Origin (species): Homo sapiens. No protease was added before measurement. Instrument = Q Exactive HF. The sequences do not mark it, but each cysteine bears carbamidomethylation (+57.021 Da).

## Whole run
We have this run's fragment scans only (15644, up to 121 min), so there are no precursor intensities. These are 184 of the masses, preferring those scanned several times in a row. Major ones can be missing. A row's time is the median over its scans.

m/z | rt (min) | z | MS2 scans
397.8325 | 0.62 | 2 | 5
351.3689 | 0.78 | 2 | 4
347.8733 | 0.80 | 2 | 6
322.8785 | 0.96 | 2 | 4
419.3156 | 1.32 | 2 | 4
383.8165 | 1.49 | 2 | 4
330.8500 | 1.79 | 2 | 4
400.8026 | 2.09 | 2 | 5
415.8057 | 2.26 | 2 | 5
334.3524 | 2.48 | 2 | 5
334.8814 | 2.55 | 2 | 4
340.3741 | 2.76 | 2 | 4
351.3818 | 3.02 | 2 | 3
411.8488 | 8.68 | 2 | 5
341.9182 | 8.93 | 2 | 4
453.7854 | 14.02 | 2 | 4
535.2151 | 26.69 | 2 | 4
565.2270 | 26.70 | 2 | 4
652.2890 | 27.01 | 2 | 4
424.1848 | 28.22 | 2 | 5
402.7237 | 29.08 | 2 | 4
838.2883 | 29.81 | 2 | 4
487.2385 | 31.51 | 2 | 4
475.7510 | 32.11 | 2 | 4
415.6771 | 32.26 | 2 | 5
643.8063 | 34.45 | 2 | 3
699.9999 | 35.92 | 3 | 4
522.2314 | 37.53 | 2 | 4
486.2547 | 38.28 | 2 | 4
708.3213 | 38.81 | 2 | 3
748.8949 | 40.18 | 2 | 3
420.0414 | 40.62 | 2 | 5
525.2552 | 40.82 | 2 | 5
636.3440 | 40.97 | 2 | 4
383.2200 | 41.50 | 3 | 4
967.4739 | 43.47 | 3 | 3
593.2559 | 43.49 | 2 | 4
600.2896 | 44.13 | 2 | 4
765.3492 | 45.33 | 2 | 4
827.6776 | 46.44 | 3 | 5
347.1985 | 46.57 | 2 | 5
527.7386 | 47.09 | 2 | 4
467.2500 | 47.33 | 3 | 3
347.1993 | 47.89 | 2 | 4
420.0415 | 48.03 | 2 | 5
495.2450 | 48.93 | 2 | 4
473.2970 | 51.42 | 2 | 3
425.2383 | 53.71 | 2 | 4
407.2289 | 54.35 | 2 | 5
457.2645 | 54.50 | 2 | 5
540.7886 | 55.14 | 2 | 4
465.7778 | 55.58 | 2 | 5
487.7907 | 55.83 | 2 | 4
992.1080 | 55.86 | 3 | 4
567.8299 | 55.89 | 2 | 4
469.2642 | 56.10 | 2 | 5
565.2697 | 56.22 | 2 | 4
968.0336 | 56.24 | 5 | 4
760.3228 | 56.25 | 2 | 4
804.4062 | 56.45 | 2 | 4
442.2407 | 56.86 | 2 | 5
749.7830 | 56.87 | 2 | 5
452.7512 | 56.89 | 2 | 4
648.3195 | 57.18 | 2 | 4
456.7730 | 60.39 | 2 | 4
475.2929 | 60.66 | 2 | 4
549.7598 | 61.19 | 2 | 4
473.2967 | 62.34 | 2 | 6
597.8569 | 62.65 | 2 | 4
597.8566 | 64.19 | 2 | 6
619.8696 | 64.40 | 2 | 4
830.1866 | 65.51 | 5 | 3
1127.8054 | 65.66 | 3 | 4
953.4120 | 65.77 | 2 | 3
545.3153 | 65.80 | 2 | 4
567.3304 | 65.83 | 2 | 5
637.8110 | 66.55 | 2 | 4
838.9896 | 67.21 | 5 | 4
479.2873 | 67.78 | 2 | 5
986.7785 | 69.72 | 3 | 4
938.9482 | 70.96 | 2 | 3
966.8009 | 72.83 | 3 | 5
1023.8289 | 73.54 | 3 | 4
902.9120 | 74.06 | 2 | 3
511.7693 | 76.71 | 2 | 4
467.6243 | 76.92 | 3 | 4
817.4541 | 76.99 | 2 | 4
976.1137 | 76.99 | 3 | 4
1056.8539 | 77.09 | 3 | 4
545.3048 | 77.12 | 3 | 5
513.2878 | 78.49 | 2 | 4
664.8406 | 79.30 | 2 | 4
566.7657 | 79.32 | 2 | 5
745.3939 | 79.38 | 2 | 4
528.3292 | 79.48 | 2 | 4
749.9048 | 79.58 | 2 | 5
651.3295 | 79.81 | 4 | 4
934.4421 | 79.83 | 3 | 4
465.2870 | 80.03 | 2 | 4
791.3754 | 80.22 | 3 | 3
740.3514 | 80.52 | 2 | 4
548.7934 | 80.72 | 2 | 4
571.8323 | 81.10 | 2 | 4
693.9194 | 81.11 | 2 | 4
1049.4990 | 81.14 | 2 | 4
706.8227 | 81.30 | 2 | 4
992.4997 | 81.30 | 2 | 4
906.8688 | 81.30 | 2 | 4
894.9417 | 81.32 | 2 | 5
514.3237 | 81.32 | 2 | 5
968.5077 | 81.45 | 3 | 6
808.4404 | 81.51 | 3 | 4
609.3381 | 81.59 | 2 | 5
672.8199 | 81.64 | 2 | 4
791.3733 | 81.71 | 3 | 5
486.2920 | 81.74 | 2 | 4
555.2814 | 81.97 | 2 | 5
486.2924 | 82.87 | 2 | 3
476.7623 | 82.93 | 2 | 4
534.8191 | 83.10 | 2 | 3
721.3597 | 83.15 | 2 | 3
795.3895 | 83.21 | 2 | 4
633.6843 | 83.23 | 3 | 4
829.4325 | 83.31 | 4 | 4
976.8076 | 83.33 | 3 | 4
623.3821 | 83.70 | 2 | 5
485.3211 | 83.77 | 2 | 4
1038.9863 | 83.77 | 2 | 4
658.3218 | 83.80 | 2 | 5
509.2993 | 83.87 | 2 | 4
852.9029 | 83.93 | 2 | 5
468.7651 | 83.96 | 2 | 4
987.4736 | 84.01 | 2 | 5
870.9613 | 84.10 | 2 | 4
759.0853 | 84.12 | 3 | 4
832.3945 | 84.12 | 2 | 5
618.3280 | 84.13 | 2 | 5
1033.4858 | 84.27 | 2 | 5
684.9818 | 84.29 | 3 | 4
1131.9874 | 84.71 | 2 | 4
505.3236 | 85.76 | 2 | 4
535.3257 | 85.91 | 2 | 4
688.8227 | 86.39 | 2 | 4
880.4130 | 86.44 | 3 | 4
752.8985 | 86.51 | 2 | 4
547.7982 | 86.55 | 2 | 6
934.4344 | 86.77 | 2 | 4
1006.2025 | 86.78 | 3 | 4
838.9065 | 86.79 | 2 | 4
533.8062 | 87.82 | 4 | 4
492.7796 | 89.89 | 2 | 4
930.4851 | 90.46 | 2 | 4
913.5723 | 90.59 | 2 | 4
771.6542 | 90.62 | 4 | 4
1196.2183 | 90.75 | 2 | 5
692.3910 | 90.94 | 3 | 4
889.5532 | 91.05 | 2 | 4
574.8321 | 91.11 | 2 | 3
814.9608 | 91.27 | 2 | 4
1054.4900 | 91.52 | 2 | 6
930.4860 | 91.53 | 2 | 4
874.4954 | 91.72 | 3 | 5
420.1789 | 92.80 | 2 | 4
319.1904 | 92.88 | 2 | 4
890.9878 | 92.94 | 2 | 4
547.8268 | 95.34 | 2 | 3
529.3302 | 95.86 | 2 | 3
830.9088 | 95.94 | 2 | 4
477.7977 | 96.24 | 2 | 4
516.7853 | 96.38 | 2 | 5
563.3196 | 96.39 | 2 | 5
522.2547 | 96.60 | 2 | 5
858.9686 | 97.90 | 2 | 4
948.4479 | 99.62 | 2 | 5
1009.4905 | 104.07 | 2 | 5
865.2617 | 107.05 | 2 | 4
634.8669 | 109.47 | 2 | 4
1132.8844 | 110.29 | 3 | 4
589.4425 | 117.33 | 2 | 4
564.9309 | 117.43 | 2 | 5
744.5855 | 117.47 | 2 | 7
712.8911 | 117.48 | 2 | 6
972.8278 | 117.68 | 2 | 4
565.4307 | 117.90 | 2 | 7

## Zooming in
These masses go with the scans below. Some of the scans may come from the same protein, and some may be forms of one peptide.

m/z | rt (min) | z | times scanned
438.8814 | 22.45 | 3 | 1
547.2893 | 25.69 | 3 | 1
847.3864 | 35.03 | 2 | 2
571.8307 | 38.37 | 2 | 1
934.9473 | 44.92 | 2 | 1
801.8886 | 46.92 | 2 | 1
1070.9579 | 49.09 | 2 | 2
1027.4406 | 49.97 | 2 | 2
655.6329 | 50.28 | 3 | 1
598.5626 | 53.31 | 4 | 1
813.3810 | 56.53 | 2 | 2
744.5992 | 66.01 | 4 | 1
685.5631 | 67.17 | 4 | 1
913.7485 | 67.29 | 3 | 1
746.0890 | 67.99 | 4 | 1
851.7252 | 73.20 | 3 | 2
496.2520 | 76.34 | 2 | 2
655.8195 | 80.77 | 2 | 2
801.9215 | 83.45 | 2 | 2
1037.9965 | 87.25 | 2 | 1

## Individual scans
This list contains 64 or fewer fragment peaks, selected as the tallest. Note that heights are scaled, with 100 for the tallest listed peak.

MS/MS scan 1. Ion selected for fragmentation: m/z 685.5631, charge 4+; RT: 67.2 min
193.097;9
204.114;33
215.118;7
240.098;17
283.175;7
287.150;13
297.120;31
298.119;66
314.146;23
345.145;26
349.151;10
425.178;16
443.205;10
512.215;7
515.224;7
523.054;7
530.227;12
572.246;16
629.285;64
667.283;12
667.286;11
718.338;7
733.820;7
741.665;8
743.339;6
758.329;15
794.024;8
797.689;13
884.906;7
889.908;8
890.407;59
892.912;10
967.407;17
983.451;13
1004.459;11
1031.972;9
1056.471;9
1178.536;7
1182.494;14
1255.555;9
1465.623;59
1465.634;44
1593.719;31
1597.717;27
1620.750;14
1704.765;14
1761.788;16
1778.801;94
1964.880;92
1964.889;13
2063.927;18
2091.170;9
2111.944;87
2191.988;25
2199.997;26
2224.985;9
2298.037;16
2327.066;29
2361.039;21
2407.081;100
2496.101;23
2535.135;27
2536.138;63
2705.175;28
Interpreted peaks: 345.145 [y2 +YY] | 530.227 [y4 +QG] | 667.283 [y5 +H] | 967.407 [y7 +HY] | 1182.494 [y9 +SQ] | 1465.634 [y11 +PW] | 1593.719 [y12 +K] | 1778.801 [y14 +GQ] | 889.908 [y14²⁺] | 1964.880 [y15 +W] | 2111.944 [y16 +F] | 1056.471 [y16²⁺] | 443.205 [b3 +WQQ] | 512.215 [y4-H2O] | 1704.765 [y13-NH3] | 1761.788 [y14-NH3] | 2407.081 [y19-H2O] | 2535.135 [y20-H2O] | 2536.138 [y20-NH3] | 298.119 [b2-NH3] | 758.329 [b6-NH3] | 629.285 [b10-NH3²⁺] | 2191.988 [b17-H2O] | 287.150 [a2] | 314.146 [int QQG] | 349.151 [int QGY]
Shortlist: {"WQQGQFWGQKPWSQHYHQGYY": "99%"}
From: Heterogeneous nuclear ribonucleoprotein U (HNRNPU, Q00839)

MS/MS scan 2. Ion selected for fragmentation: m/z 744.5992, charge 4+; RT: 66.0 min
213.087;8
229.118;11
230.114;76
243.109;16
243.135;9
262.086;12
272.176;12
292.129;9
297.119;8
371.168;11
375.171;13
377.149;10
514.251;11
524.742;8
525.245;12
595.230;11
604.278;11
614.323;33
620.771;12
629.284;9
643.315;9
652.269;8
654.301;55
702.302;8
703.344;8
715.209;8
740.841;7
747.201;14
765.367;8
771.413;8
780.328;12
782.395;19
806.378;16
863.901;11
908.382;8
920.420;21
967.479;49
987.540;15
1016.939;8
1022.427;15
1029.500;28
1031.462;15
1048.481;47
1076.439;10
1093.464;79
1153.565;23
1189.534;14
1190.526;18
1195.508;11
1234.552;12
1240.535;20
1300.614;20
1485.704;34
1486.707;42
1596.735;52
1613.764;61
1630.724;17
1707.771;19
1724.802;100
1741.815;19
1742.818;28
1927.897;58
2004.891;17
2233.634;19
Interpreted peaks: 371.168 [y3 +SQH] | 654.301 [y5 +PW] | 782.395 [y6 +K] | 967.479 [y8 +GQ] | 1153.565 [y9 +W] | 1300.614 [y10 +F] | 1485.704 [y12 +GQ] | 1613.764 [y13 +Q] | 1741.815 [y14 +Q] | 1927.897 [y15 +W] | 643.315 [b6] | 806.378 [b7 +Y] | 920.420 [b8 +N] | 1048.481 [b9 +Q] | 524.742 [b9²⁺] | 1234.552 [b10 +W] | 765.367 [y6-NH3] | 1596.735 [y13-NH3] | 1724.802 [y14-NH3] | 1031.462 [b9-NH3] | 243.109 [int NQ] | 1486.707 [y12 13C] | 1742.818 [y14 13C]
Shortlist: {"KNQSQGYNQWQQGQFWGQKPWSQH": "98%"}
From: Heterogeneous nuclear ribonucleoprotein U (HNRNPU, Q00839)
Likely also present: AQHDEAQQNAFYQVLNM(ox)PN, charge 3, m/z 745.34; its peaks: 230.114 [y2] | 377.149 [y3] | 604.278 [y5] | 652.269 [b6] | 703.344 [y6] | 780.328 [b7] | 908.382 [b8] | 1022.427 [b9] | 1093.464 [b10] | 1240.535 [b11] | 1630.724 [b14] | 2004.891 [b17]

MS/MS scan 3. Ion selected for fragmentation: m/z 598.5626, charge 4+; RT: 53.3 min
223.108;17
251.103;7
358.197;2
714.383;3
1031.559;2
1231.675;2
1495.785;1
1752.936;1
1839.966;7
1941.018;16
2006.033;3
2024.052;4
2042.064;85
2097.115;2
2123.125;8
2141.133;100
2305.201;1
Interpreted peaks: 1031.559 [y10] | 1231.675 [y12 +SL] | 1495.785 [y14 +TY] | 1752.936 [y16 +TR] | 1839.966 [y17 +S] | 1941.018 [y18 +T] | 2042.064 [y19 +T] | 2141.133 [y20 +V] | 714.383 [y20³⁺] | 251.103 [b2 +SY] | 2024.052 [y19-H2O] | 2123.125 [y20-H2O] | 223.108 [a2]
Shortlist: {"SYVTTSTRTYSLGSALRPSTSR": "90%"}
From: Vimentin (VIM, P08670)

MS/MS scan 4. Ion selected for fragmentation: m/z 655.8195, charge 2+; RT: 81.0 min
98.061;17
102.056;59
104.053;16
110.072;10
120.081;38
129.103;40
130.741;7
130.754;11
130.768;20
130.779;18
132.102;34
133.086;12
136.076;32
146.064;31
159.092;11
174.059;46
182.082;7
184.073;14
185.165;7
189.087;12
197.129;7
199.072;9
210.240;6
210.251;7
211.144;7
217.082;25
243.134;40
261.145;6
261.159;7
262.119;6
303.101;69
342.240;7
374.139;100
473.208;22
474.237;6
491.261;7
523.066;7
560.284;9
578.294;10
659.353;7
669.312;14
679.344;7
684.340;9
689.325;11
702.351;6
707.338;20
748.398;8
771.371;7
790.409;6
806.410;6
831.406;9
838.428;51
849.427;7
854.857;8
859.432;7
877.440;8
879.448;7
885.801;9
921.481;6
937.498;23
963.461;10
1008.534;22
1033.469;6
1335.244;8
Interpreted peaks: 132.102 [y1 +L] | 261.145 [y2 +E] | 838.428 [y7] | 937.498 [y8 +V] | 1008.534 [y9 +A] | 174.059 [b1 +(ac)-M] | 303.101 [b2 +E] | 374.139 [b3 +A] | 473.208 [b4 +V] | 702.351 [b6 +KT] | 849.427 [b7 +F] | 963.461 [b8 +N] | 243.134 [y2-H2O] | 560.284 [y10-H2O²⁺] | 684.340 [b6-H2O] | 831.406 [b7-H2O] | 1033.469 [b9-NH3] | 146.064 [a1] | 189.087 [int SE-CO] | 199.072 [int SE-H2O] | 217.082 [int SE] | 262.119 [int FN] | 491.261 [int KTFN] | 102.056 [immonium E] | 104.053 [immonium M] | 120.081 [immonium F]
Shortlist: {"(ac)-MEAVKTFNSEL": "99%"}
From: SR-related and CTD-associated factor 8 (SCAF8, Q9UPN6)

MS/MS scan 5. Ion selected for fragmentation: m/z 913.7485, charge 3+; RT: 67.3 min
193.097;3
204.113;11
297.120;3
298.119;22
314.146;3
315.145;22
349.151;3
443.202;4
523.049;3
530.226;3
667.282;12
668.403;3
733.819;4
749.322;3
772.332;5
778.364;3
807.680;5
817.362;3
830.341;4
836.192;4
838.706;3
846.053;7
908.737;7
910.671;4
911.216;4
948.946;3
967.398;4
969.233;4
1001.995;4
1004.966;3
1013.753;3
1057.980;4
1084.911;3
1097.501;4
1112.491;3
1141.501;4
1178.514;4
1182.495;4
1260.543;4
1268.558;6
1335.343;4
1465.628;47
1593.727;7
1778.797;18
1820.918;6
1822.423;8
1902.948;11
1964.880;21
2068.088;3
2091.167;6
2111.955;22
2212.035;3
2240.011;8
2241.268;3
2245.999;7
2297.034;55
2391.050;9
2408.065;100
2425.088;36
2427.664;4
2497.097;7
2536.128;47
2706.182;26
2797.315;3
Same neutral mass as scan 1, in a different charge state and at about the same time. The peaks in common include that scan's y5, y7, y9, y11, y12, y14, y15 and y16.
Interpreted peaks: 530.226 [y4] | 667.282 [y5 +H] | 830.341 [y6 +Y] | 967.398 [y7 +H] | 1182.495 [y9 +SQ] | 1465.628 [y11 +PW] | 1593.727 [y12 +K] | 1778.797 [y14 +GQ] | 1964.880 [y15 +W] | 2111.955 [y16 +F] | 2240.011 [y17 +Q] | 2297.034 [y18 +G] | 2425.088 [y19 +Q] | 315.145 [b2 +WQ] | 443.202 [b3 +Q] | 2408.065 [y19-NH3] | 2536.128 [y20-NH3] | 1268.558 [y20-NH3²⁺] | 298.119 [b2-NH3] | 314.146 [int QQG] | 349.151 [int QGY]
Shortlist: {"WQQGQFWGQKPWSQHYHQGYY": "99%"}
From: Heterogeneous nuclear ribonucleoprotein U (HNRNPU, Q00839)

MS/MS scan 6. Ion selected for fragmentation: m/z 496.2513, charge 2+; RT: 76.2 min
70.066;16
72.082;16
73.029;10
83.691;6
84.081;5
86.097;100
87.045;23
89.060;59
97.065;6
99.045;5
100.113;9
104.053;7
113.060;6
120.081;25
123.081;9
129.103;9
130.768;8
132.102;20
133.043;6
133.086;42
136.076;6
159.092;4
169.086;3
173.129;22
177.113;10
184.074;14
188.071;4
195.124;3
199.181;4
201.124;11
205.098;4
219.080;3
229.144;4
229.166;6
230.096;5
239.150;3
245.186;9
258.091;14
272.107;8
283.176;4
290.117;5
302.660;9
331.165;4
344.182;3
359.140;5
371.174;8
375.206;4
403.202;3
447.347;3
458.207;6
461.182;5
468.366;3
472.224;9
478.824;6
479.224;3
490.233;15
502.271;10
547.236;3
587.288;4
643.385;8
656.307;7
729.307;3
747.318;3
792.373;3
Interpreted peaks: 132.102 [y1 +L] | 245.186 [y2 +L] | 502.271 [y4 +PC] | 219.080 [b2 +MS] | 290.117 [b3 +A] | 403.202 [b4 +L] | 490.233 [b5 +S] | 587.288 [b6 +P] | 747.318 [b7 +C] | 272.107 [b3-H2O] | 472.224 [b5-H2O] | 729.307 [b7-H2O] | 375.206 [a4] | 371.174 [int PCL] | 458.207 [int LSPC] | 70.066 [immonium P] | 86.097 [immonium L/I] | 104.053 [immonium M] | 133.043 [immonium C(cam)]
Shortlist: {"MSALSPCLL": "99%"}
From: Mediator of RNA polymerase II transcription subunit 17 (MED17, Q9NVC6)

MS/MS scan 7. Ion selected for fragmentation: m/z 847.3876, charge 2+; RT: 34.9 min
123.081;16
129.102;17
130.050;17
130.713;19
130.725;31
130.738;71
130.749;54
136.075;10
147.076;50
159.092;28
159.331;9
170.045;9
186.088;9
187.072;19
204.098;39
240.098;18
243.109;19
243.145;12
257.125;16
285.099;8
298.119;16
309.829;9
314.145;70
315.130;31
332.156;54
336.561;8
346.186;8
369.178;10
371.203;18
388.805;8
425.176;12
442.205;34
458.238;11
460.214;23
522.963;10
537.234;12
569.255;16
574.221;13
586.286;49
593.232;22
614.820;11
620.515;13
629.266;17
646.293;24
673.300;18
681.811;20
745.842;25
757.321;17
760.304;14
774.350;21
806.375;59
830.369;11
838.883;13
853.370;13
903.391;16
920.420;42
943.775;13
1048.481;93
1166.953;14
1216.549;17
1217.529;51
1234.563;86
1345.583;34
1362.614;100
Against scan 2, the neutral mass is about 1281.61 Da lighter. Shared peaks include scan 2's b7, b8, b9 and b10. Shifted by that mass: scan 2's y12 to 204.098 (y2 here), y13 to 332.156 (y3 here), y14 to 460.214 (y4 here), y15 to 646.293 (y5 here).
Interpreted peaks: 147.076 [y1 +Q] | 204.098 [y2 +G] | 332.156 [y3 +Q] | 460.214 [y4 +Q] | 646.293 [y5 +W] | 774.350 [y6 +Q] | 243.145 [b2 +KN] | 371.203 [b3 +Q] | 458.238 [b4 +S] | 586.286 [b5 +Q] | 806.375 [b7 +GY] | 920.420 [b8 +N] | 1048.481 [b9 +Q] | 1234.563 [b10 +W] | 1362.614 [b11 +Q] | 681.811 [b11²⁺] | 745.842 [b12²⁺ +Q] | 130.050 [y1-NH3] | 186.088 [y2-H2O] | 187.072 [y2-NH3] | 314.145 [y3-H2O] | 315.130 [y3-NH3] | 442.205 [y4-H2O] | 629.266 [y5-NH3] | 757.321 [y6-NH3] | 903.391 [b8-NH3] | 1216.549 [b10-H2O] | 1217.529 [b10-NH3] | 1345.583 [b11-NH3] | 673.300 [b11-NH3²⁺] | 243.109 [int NQ] | 257.125 [int QQ] | 136.075 [immonium Y] | 159.092 [immonium W]
Shortlist: {"KNQSQGYNQWQQGQ": "99%"}
From: Heterogeneous nuclear ribonucleoprotein U (HNRNPU, Q00839)

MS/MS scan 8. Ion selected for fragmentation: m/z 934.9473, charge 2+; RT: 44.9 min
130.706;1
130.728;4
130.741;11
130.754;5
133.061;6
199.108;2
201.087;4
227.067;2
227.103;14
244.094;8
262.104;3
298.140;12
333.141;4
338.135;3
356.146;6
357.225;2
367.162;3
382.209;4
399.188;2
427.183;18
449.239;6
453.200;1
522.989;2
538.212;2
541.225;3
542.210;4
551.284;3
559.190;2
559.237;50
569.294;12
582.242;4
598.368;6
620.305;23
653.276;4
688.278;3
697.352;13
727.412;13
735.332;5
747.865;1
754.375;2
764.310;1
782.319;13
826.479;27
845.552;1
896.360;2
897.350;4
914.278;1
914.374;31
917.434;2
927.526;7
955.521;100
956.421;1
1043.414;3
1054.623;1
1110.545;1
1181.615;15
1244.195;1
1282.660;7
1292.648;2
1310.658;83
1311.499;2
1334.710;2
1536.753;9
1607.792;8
Interpreted peaks: 133.061 [y1 +N] | 262.104 [y2 +E] | 333.141 [y3 +A] | 559.237 [y5 +PE] | 688.278 [y6 +E] | 914.374 [y8 +PE] | 1043.414 [y9 +E] | 357.225 [b3 +ISR] | 598.368 [b5 +QL] | 727.412 [b6 +E] | 826.479 [b7 +V] | 955.521 [b8 +E] | 1181.615 [b10 +PE] | 1310.658 [b11 +E] | 1536.753 [b13 +PE] | 1607.792 [b14 +A] | 244.094 [y2-H2O] | 541.225 [y5-H2O] | 542.210 [y5-NH3] | 896.360 [y8-H2O] | 897.350 [y8-NH3] | 1292.648 [b11-H2O] | 927.526 [a8] | 1282.660 [a11] | 199.108 [int EP-CO] | 201.087 [int EA] | 227.103 [int EP] | 298.140 [int PEA] | 338.135 [int EPE-H2O] | 356.146 [int EPE] | 427.183 [int EPEA] | 453.200 [int PEEP] | 582.242 [int PEEPE] | 653.276 [int PEEPEA]
Shortlist: {"ISRQLEVEPEEPEAEN": "99%"}
From: Lon protease homolog, mitochondrial (LONP1, P36776)

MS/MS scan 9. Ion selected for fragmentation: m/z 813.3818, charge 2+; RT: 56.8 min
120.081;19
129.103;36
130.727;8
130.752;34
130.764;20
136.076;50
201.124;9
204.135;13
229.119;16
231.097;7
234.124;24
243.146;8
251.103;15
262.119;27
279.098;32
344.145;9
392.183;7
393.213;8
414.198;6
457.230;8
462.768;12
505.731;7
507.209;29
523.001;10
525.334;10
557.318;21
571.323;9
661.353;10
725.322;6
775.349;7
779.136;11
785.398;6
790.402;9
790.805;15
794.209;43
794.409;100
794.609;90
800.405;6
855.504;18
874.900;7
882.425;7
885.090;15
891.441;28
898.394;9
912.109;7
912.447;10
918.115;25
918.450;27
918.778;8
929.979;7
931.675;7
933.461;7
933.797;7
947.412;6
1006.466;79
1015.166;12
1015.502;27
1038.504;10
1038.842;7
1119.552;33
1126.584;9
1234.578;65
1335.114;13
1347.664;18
Interpreted peaks: 204.135 [y2 +KG] | 661.353 [y6] | 790.402 [y7 +E] | 891.441 [y8 +T] | 1006.466 [y9 +D] | 1119.552 [y10 +L] | 1234.578 [y11 +D] | 1347.664 [y12 +I] | 279.098 [b2 +YD] | 392.183 [b3 +I] | 507.209 [b4 +D] | 947.412 [b8-H2O] | 251.103 [a2] | 344.145 [int DID] | 457.230 [int DIDL] | 136.076 [immonium Y]
Shortlist: {"YDIDLDTETEQVKG": "99%"}
From: Monofunctional C1-tetrahydrofolate synthase, mitochondrial (MTHFD1L, Q6UB35)

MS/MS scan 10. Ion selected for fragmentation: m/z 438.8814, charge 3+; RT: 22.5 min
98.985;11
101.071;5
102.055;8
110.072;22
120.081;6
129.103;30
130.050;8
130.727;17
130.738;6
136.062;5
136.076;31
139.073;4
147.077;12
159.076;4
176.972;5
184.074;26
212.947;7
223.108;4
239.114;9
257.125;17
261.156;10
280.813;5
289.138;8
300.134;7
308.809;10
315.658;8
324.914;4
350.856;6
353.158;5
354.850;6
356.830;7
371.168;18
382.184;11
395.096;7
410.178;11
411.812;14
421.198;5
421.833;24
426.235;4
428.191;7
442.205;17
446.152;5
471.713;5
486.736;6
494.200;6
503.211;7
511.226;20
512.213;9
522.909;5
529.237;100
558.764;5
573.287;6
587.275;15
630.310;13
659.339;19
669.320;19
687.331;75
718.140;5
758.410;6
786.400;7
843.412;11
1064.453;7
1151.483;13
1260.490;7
Interpreted peaks: 257.125 [y2 +HT] | 371.168 [y3 +N] | 442.205 [y4 +A] | 529.237 [y5 +S] | 573.287 [b5] | 630.310 [b6 +G] | 315.658 [b6²⁺] | 687.331 [b7 +G] | 786.400 [b8 +V] | 102.055 [y1-H2O] | 239.114 [y2-H2O] | 353.158 [y3-H2O] | 511.226 [y5-H2O] | 512.213 [y5-NH3] | 426.235 [b4-H2O] | 669.320 [b7-H2O] | 659.339 [a7] | 758.410 [a8] | 159.076 [int SA] | 410.178 [int SANH] | 110.072 [immonium H]
Shortlist: {"KIDSEGGVSANHT": "99%"}
From: Peroxisomal multifunctional enzyme type 2 (HSD17B4, P51659)

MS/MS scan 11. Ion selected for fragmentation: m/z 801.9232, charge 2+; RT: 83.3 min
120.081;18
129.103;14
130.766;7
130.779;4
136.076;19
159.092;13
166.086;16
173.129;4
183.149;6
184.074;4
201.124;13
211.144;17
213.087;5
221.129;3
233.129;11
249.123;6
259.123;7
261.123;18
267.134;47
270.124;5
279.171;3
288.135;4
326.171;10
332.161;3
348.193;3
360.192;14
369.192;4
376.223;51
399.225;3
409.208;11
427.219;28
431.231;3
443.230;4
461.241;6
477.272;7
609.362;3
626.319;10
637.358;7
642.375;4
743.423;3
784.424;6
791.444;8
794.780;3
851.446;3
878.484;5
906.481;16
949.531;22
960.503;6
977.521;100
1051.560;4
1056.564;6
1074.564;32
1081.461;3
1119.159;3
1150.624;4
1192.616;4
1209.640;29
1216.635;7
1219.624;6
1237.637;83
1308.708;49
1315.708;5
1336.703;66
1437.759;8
Interpreted peaks: 166.086 [y1 +F] | 267.134 [y2 +T] | 626.319 [y5 +PYV] | 1216.635 [y10] | 1315.708 [y11 +V] | 288.135 [b2 +WT] | 642.375 [b5 +VVR] | 743.423 [b6 +T] | 906.481 [b7 +Y] | 977.521 [b8 +A] | 1074.564 [b9 +P] | 1237.637 [b10 +Y] | 1336.703 [b11 +V] | 1437.759 [b12 +T] | 249.123 [y2-H2O] | 348.193 [y3-H2O] | 270.124 [b2-H2O] | 369.192 [b3-H2O] | 960.503 [b8-NH3] | 1056.564 [b9-H2O] | 1219.624 [b10-H2O] | 878.484 [a7] | 949.531 [a8] | 1209.640 [a10] | 1308.708 [a11] | 173.129 [int TV-CO] | 201.124 [int TV] | 233.129 [int PY-CO] | 261.123 [int PY] | 332.161 [int YAP] | 360.192 [int PYV] | 431.231 [int APYV] | 461.241 [int PYVT] | 120.081 [immonium F] | 136.076 [immonium Y] | 159.092 [immonium W]
Shortlist: {"WTVVRTYAPYVTF": "99%"}
From: Small integral membrane protein 12 (SMIM12, Q96EX1)

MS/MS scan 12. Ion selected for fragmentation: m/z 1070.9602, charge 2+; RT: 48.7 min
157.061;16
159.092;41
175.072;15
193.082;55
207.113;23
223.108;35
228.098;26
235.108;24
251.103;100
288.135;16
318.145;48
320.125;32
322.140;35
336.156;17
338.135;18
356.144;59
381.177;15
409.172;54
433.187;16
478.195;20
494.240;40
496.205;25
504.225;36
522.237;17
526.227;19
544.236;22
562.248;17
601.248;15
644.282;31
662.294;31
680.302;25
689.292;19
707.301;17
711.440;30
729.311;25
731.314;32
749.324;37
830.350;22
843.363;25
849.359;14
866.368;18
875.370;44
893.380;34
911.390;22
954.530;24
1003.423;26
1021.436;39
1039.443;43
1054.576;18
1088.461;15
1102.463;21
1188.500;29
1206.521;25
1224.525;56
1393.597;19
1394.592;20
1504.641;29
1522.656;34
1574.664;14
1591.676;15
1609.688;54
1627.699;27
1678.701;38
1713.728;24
Interpreted peaks: 193.082 [y2 +SS] | 356.144 [y3 +Y] | 601.248 [y6 +SSA] | 729.311 [y7 +Q] | 830.350 [y8 +T] | 1102.463 [y11 +GQS] | 235.108 [b2 +FS] | 336.156 [b3 +T] | 522.237 [b4 +W] | 680.302 [b6 +GT] | 911.390 [b9 +SGS] | 1039.443 [b10 +Q] | 1224.525 [b12 +GQ] | 1627.699 [b16] | 175.072 [y2-H2O] | 338.135 [y3-H2O] | 409.172 [y4-H2O] | 496.205 [y5-H2O] | 318.145 [b3-H2O] | 504.225 [b4-H2O] | 662.294 [b6-H2O] | 749.324 [b7-H2O] | 893.380 [b9-H2O] | 1021.436 [b10-H2O] | 1206.521 [b12-H2O] | 1394.592 [b14-H2O] | 1522.656 [b15-H2O] | 1609.688 [b16-H2O] | 207.113 [a2] | 494.240 [a4] | 223.108 [int YS-CO] | 251.103 [int YS] | 288.135 [int TW] | 322.140 [int SAY] | 159.092 [immonium W]
Shortlist: {"FSTWGTSGSQGQSTQSSAYSS": "99%"}
From: YTH domain-containing family protein 3 (YTHDF3, Q7Z739)

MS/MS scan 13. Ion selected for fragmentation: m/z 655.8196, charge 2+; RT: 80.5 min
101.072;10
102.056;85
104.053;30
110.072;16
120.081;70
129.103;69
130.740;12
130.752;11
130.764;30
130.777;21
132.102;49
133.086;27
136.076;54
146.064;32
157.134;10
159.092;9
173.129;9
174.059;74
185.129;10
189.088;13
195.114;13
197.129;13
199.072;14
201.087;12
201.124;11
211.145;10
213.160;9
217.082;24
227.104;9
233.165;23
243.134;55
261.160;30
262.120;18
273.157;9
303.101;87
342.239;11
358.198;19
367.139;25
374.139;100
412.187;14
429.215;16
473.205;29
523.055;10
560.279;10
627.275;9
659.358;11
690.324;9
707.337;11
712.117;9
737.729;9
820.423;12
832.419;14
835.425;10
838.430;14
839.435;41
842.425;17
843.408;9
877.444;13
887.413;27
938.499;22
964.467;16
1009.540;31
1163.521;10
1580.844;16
The same precursor as scan 4 and at about the same time. Recurring here: that scan's b1, b2, b3, b4, y1 and y7.
Interpreted peaks: 132.102 [y1 +L] | 838.430 [y7] | 174.059 [b1 +(ac)-M] | 303.101 [b2 +E] | 374.139 [b3 +A] | 473.205 [b4 +V] | 243.134 [y2-H2O] | 820.423 [y7-H2O] | 146.064 [a1] | 102.056 [immonium E] | 104.053 [immonium M] | 120.081 [immonium F]
Shortlist: {"(ac)-MEAVKTFNSEL": "99%"}
From: SR-related and CTD-associated factor 8 (SCAF8, Q9UPN6)

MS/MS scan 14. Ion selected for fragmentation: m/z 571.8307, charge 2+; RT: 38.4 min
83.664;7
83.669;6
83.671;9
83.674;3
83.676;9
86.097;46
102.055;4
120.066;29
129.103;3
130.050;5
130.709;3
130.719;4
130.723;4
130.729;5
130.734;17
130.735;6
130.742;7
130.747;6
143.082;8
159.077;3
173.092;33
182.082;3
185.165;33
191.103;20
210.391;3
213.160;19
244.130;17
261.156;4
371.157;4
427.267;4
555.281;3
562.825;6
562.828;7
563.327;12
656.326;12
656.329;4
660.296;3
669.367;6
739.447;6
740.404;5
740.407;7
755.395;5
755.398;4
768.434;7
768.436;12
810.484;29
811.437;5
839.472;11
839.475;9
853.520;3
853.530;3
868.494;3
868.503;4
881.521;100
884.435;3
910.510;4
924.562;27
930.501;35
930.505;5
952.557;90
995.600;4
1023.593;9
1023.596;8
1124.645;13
Interpreted peaks: 120.066 [y1 +T] | 191.103 [y2 +A] | 930.501 [y10] | 213.160 [b2 +IV] | 739.447 [b7] | 810.484 [b8 +A] | 881.521 [b9 +A] | 952.557 [b10 +A] | 1023.593 [b11 +A] | 102.055 [y1-H2O] | 173.092 [y2-H2O] | 244.130 [y3-H2O] | 185.165 [a2] | 853.530 [a9] | 924.562 [a10] | 995.600 [a11] | 562.825 [prec-H2O²⁺] | 143.082 [int AA] | 86.097 [immonium L/I]
Shortlist: {"IVIERGAAAAAT": "99%"}
From: Transcription intermediary factor 1-beta (TRIM28, Q13263)

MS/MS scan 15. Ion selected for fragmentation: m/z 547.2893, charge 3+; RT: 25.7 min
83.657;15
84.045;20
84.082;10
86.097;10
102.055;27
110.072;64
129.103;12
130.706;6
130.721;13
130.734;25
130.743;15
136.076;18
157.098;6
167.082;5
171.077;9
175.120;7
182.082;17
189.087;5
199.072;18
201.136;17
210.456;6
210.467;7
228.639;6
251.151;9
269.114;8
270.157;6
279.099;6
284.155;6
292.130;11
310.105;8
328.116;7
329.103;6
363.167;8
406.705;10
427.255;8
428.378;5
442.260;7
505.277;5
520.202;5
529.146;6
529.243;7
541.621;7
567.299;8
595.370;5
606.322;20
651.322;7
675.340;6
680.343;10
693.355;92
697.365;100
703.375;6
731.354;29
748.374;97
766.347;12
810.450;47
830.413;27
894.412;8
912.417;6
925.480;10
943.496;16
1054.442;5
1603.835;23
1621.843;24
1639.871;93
Interpreted peaks: 175.120 [y1 +R] | 505.277 [y4 +TQT] | 606.322 [y5 +T] | 693.355 [y6 +S] | 830.413 [y7 +H] | 943.496 [y8 +L] | 697.365 [b6] | 810.450 [b7 +L] | 675.340 [y6-H2O] | 406.705 [y7-H2O²⁺] | 925.480 [y8-H2O] | 680.343 [b6-NH3] | 541.621 [prec-NH3³⁺] | 84.045 [immonium Q-NH3] | 86.097 [immonium L/I] | 110.072 [immonium H]
Shortlist: {"QVRPTDLHSTTQTR": "90%"}
From: Cytochrome P450 2S1 (CYP2S1, Q96SQ9)

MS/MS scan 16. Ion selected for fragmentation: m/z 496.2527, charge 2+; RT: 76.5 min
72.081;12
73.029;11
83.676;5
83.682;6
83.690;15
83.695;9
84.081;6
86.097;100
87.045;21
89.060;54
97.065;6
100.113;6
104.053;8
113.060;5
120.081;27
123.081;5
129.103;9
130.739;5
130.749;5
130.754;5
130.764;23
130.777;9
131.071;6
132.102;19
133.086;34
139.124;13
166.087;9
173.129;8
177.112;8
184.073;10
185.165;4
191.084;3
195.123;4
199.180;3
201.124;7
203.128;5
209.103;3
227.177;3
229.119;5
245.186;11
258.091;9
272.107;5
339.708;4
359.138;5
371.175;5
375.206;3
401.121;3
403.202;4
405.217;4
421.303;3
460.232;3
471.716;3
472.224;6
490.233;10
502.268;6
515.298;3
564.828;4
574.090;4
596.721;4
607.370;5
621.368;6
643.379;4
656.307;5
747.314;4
The same precursor as scan 6 and at about the same time. Shared peaks include scan 6's b4, b5, b7, y1, y2 and y4.
Interpreted peaks: 132.102 [y1 +L] | 245.186 [y2 +L] | 405.217 [y3 +C] | 502.268 [y4 +P] | 403.202 [b4] | 490.233 [b5 +S] | 747.314 [b7 +PC] | 227.177 [y2-H2O] | 272.107 [b3-H2O] | 472.224 [b5-H2O] | 191.084 [a2] | 375.206 [a4] | 371.175 [int PCL] | 86.097 [immonium L/I] | 104.053 [immonium M]
Shortlist: {"MSALSPCLL": "99%"}
From: Mediator of RNA polymerase II transcription subunit 17 (MED17, Q9NVC6)

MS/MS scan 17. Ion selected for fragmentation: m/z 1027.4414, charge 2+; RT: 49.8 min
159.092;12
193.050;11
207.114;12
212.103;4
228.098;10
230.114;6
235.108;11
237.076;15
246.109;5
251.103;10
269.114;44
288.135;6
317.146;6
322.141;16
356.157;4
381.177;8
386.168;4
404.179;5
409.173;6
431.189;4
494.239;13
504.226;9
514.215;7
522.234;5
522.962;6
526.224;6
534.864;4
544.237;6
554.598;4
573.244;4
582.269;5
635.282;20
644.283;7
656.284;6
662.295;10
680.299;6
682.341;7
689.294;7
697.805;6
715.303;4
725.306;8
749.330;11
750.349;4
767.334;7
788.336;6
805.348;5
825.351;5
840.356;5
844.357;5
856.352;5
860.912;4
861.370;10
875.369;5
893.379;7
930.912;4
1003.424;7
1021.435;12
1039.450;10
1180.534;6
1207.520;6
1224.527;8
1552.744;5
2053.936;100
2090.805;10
Compared with scan 12, the neutral mass is about 87.04 Da lighter. Recurring here: scan 12's b2, b4, b6, b10 and b12. Moved by the same mass: scan 12's y3 to 269.114 (y2 here), y6 to 514.215 (y5 here).
Interpreted peaks: 269.114 [y2 +YS] | 514.215 [y5 +SSA] | 235.108 [b2 +FS] | 522.234 [b4 +TW] | 680.299 [b6 +GT] | 767.334 [b7 +S] | 1039.450 [b10 +GSQ] | 1224.527 [b12 +GQ] | 251.103 [y2-H2O] | 322.141 [y3-H2O] | 409.173 [y4-H2O] | 725.306 [y7-H2O] | 504.226 [b4-H2O] | 662.295 [b6-H2O] | 749.330 [b7-H2O] | 893.379 [b9-H2O] | 1021.435 [b10-H2O] | 207.114 [a2] | 494.239 [a4] | 228.098 [int GTS-H2O] | 246.109 [int GTS] | 317.146 [int QST] | 404.179 [int STQS] | 159.092 [immonium W]
Shortlist: {"FSTWGTSGSQGQSTQSSAYS": "90%"}
From: YTH domain-containing family protein 3 (YTHDF3, Q7Z739)

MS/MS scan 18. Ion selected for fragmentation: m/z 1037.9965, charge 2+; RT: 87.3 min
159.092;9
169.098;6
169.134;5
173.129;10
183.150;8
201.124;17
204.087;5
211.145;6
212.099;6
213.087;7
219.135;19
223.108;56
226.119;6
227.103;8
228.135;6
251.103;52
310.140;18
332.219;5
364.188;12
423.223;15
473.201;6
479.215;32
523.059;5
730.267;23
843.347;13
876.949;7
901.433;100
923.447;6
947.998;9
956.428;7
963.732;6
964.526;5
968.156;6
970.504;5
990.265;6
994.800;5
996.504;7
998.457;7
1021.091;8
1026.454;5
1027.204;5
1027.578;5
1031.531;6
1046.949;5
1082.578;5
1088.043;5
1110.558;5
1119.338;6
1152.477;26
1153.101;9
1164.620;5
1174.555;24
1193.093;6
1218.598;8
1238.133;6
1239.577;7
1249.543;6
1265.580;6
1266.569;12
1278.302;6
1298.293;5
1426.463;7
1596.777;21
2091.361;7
Interpreted peaks: 219.135 [y2 +SL] | 332.219 [y3 +L] | 1174.555 [y11] | 1596.777 [y15] | 251.103 [b2 +SY] | 364.188 [b3 +L] | 479.215 [b4 +D] | 901.433 [b8] | 201.124 [y2-H2O] | 223.108 [a2] | 183.150 [int LP-CO] | 211.145 [int LP] | 213.087 [int DP] | 310.140 [int DPP] | 423.223 [int LDPP]
Shortlist: {"SYLDPPDLPSNSNDDLLSL": "90%"}
From: Zinc finger MIZ domain-containing protein 1 (ZMIZ1, Q9ULJ6)

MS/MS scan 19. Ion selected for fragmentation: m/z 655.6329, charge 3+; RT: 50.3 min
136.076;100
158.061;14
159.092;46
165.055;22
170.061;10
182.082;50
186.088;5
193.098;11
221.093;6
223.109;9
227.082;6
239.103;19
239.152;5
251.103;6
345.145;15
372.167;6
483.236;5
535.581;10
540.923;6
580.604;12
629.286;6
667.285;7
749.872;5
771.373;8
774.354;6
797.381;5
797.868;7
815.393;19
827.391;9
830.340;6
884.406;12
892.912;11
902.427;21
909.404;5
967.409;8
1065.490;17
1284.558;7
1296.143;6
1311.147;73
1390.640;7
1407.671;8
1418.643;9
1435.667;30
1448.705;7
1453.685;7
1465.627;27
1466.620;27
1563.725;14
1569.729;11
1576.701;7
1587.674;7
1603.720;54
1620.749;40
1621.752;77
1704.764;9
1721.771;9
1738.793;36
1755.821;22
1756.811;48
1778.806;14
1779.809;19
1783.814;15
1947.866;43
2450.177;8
Relative to scan 1, this peptide measures about 774.35 Da lighter. Shared peaks include scan 1's y2, y5, y7, y11 and y14.
Interpreted peaks: 182.082 [y1 +Y] | 345.145 [y2 +Y] | 667.285 [y5 +HQG] | 830.340 [y6 +Y] | 967.409 [y7 +H] | 1465.627 [y11] | 1721.771 [y13 +QK] | 1778.806 [y14 +G] | 372.167 [b3 +WGQ] | 1435.667 [b11] | 1563.725 [b12 +Q] | 1620.749 [b13 +G] | 1783.814 [b14 +Y] | 1576.701 [y12-NH3] | 1704.764 [y13-NH3] | 483.236 [b4-NH3] | 1418.643 [b11-NH3] | 1603.720 [b13-NH3] | 1407.671 [a11] | 1755.821 [a14] | 186.088 [int GQ] | 193.098 [int GY-CO] | 221.093 [int GY] | 136.076 [immonium Y] | 159.092 [immonium W] | 1466.620 [y11 13C] | 1621.752 [b13 13C] | 1779.809 [y14 13C]
Shortlist: {"WGQKPWSQHYHQGYY": "99%"}
From: Heterogeneous nuclear ribonucleoprotein U (HNRNPU, Q00839)

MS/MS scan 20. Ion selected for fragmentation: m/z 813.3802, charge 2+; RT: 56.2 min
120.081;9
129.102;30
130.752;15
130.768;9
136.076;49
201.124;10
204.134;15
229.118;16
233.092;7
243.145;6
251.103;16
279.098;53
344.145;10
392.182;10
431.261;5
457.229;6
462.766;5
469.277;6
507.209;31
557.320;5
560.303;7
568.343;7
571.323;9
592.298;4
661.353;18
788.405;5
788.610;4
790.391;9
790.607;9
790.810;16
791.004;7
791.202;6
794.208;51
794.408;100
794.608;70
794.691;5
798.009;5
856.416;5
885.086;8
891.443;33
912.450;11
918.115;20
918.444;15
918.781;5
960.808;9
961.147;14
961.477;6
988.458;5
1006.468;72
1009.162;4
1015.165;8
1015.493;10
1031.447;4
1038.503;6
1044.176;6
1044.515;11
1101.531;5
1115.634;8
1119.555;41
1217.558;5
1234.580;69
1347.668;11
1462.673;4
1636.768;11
Same precursor as scan 9. Recurring here: scan 9's y2, y6, y7, y8, y9, y10, y11 and y12.
Interpreted peaks: 204.134 [y2 +KG] | 431.261 [y4 +QV] | 560.303 [y5 +E] | 661.353 [y6 +T] | 790.391 [y7 +E] | 891.443 [y8 +T] | 1006.468 [y9 +D] | 1119.555 [y10 +L] | 1234.580 [y11 +D] | 1347.668 [y12 +I] | 279.098 [b2 +YD] | 392.182 [b3 +I] | 507.209 [b4 +D] | 988.458 [y9-H2O] | 1217.558 [y11-NH3] | 251.103 [a2] | 201.124 [int DI-CO] | 229.118 [int DI] | 344.145 [int DID] | 457.229 [int DIDL] | 136.076 [immonium Y]
Shortlist: {"YDIDLDTETEQVKG": "99%"}
From: Monofunctional C1-tetrahydrofolate synthase, mitochondrial (MTHFD1L, Q6UB35)

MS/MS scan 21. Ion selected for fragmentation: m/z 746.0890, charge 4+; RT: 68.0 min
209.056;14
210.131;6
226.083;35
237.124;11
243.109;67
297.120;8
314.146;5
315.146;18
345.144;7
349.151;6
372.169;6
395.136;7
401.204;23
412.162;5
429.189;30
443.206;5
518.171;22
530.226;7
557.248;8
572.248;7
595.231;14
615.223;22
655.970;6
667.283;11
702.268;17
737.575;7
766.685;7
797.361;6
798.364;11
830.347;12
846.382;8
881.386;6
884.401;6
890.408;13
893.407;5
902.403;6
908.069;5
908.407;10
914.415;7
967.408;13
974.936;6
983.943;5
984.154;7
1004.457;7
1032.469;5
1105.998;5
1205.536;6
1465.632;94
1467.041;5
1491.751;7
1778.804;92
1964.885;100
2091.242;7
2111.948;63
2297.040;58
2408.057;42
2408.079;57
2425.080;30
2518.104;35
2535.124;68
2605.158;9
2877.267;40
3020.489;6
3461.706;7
Relative to scan 5, the neutral mass is about 242.10 Da heavier. Shared peaks include that scan's y6, y7, y11, y14, y15, y16, y18 and y19. Moved by the same mass: scan 5's b2 to 557.248 (b4 here).
Interpreted peaks: 345.144 [y2 +YY] | 530.226 [y4 +QG] | 667.283 [y5 +H] | 830.347 [y6 +Y] | 967.408 [y7 +H] | 1465.632 [y11] | 797.361 [y12²⁺ +K] | 1778.804 [y14 +GQ] | 1964.885 [y15 +W] | 2111.948 [y16 +F] | 2297.040 [y18 +GQ] | 2425.080 [y19 +Q] | 243.109 [b2 +NQ] | 429.189 [b3 +W] | 557.248 [b4 +Q] | 881.386 [y14-NH3²⁺] | 2408.057 [y19-NH3] | 2535.124 [y20-H2O] | 226.083 [b2-NH3] | 412.162 [b3-NH3] | 314.146 [int QQG] | 315.146 [int QW] | 349.151 [int QGY] | 372.169 [int WGQ] | 443.206 [int QWQ]
Shortlist: {"NQWQQGQFWGQKPWSQHYHQGYY": "99%"}
From: Heterogeneous nuclear ribonucleoprotein U (HNRNPU, Q00839)

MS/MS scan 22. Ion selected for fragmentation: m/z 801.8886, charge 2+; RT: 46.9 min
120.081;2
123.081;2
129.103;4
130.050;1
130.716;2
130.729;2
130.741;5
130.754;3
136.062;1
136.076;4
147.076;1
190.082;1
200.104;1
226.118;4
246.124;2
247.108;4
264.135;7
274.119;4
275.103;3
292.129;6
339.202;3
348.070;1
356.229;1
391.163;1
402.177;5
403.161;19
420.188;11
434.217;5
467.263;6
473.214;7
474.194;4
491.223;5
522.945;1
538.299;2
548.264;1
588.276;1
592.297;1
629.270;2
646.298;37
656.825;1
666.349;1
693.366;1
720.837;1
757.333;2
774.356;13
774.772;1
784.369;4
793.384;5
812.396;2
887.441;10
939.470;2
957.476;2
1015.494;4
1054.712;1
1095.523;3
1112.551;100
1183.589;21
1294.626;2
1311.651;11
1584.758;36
Interpreted peaks: 147.076 [y1 +Q] | 434.217 [y3 +RM] | 646.298 [y5 +PD] | 774.356 [y6 +Q] | 887.441 [y7 +L] | 1015.494 [y8 +Q] | 1112.551 [y9 +P] | 1183.589 [y10 +A] | 592.297 [y10²⁺] | 1311.651 [y11 +Q] | 292.129 [b2 +QY] | 420.188 [b3 +Q] | 491.223 [b4 +A] | 588.276 [b5 +P] | 957.476 [b8 +QLQ] | 130.050 [y1-NH3] | 629.270 [y5-NH3] | 757.333 [y6-NH3] | 1095.523 [y9-NH3] | 548.264 [y9-NH3²⁺] | 1294.626 [y11-NH3] | 274.119 [b2-H2O] | 275.103 [b2-NH3] | 402.177 [b3-H2O] | 403.161 [b3-NH3] | 473.214 [b4-H2O] | 474.194 [b4-NH3] | 812.396 [b7-NH3] | 939.470 [b8-H2O] | 264.135 [a2] | 200.104 [int QA] | 226.118 [int PQ] | 339.202 [int PQL] | 467.263 [int PQLQ] | 136.076 [immonium Y]
Shortlist: {"QYQAPQLQPDRMQ": "99%"}
From: RNA-binding protein 38 (RBM38, Q9H0Z9)

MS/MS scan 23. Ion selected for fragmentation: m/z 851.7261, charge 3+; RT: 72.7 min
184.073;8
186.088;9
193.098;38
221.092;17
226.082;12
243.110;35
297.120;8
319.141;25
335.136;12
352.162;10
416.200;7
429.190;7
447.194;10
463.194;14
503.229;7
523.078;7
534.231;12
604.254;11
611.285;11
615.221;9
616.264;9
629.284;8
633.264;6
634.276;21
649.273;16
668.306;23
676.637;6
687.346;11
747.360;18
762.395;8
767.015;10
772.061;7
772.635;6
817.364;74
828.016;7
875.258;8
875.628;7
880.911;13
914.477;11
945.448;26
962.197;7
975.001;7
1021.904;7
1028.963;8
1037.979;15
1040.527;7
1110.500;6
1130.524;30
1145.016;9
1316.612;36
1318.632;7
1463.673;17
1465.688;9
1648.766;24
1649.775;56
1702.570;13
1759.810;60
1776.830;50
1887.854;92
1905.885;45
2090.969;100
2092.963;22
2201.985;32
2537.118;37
Interpreted peaks: 319.141 [y2 +HY] | 447.194 [y3 +Q] | 534.231 [y4 +S] | 817.364 [y6 +PW] | 945.448 [y7 +K] | 1130.524 [y9 +GQ] | 1316.612 [y10 +W] | 1463.673 [y11 +F] | 1648.766 [y13 +GQ] | 1776.830 [y14 +Q] | 2090.969 [y16 +WQ] | 221.092 [b2 +GY] | 335.136 [b3 +N] | 463.194 [b4 +Q] | 649.273 [b5 +W] | 429.190 [y3-H2O] | 1759.810 [y14-NH3] | 1887.854 [y15-NH3] | 2201.985 [y17-NH3] | 193.098 [a2] | 186.088 [int QG] | 243.110 [int NQ]
Shortlist: {"GYNQWQQGQFWGQKPWSQHY": "90%"}
From: Heterogeneous nuclear ribonucleoprotein U (HNRNPU, Q00839)

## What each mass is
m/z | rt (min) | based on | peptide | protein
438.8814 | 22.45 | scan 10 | KIDSEGGVSANHT | HSD17B4
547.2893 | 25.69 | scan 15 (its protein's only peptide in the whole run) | QVRPTDLHSTTQTR | CYP2S1 (rests on one peptide)
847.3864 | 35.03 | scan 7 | KNQSQGYNQWQQGQ | HNRNPU
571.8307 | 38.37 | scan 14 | IVIERGAAAAAT | TRIM28
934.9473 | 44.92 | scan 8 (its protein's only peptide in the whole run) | ISRQLEVEPEEPEAEN | LONP1 (rests on one peptide)
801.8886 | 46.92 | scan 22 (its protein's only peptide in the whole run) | QYQAPQLQPDRMQ | RBM38 (rests on one peptide)
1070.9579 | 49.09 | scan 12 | FSTWGTSGSQGQSTQSSAYSS | YTHDF3
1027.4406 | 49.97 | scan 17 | FSTWGTSGSQGQSTQSSAYS | YTHDF3
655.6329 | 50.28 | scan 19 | WGQKPWSQHYHQGYY | HNRNPU
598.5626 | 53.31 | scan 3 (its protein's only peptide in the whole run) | SYVTTSTRTYSLGSALRPSTSR | VIM (rests on one peptide)
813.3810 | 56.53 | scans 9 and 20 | YDIDLDTETEQVKG | MTHFD1L
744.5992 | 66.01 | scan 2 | KNQSQGYNQWQQGQFWGQKPWSQH | HNRNPU
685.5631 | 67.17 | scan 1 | WQQGQFWGQKPWSQHYHQGYY | HNRNPU
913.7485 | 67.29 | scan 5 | WQQGQFWGQKPWSQHYHQGYY | HNRNPU
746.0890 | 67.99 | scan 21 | NQWQQGQFWGQKPWSQHYHQGYY | HNRNPU
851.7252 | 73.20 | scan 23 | GYNQWQQGQFWGQKPWSQHY | HNRNPU
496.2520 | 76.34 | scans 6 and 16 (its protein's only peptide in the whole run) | MSALSPCLL | MED17 (rests on one peptide)
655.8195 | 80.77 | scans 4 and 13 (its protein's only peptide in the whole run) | (ac)-MEAVKTFNSEL | SCAF8 (rests on one peptide)
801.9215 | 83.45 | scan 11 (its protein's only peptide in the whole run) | WTVVRTYAPYVTF | SMIM12 (rests on one peptide)
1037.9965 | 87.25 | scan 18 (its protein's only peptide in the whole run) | SYLDPPDLPSNSNDDLLSL | ZMIZ1 (rests on one peptide)

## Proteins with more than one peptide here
- Scans 1, 2, 5, 7, 19, 21 and 23: 6 peptides of Heterogeneous nuclear ribonucleoprotein U (HNRNPU, Q00839). These scans cover residues 796-825 of its 825 residues.
- Scans 12 and 17: 2 peptides of YTH domain-containing family protein 3 (YTHDF3, Q7Z739). These scans cover residues 133-153 of its 585 residues.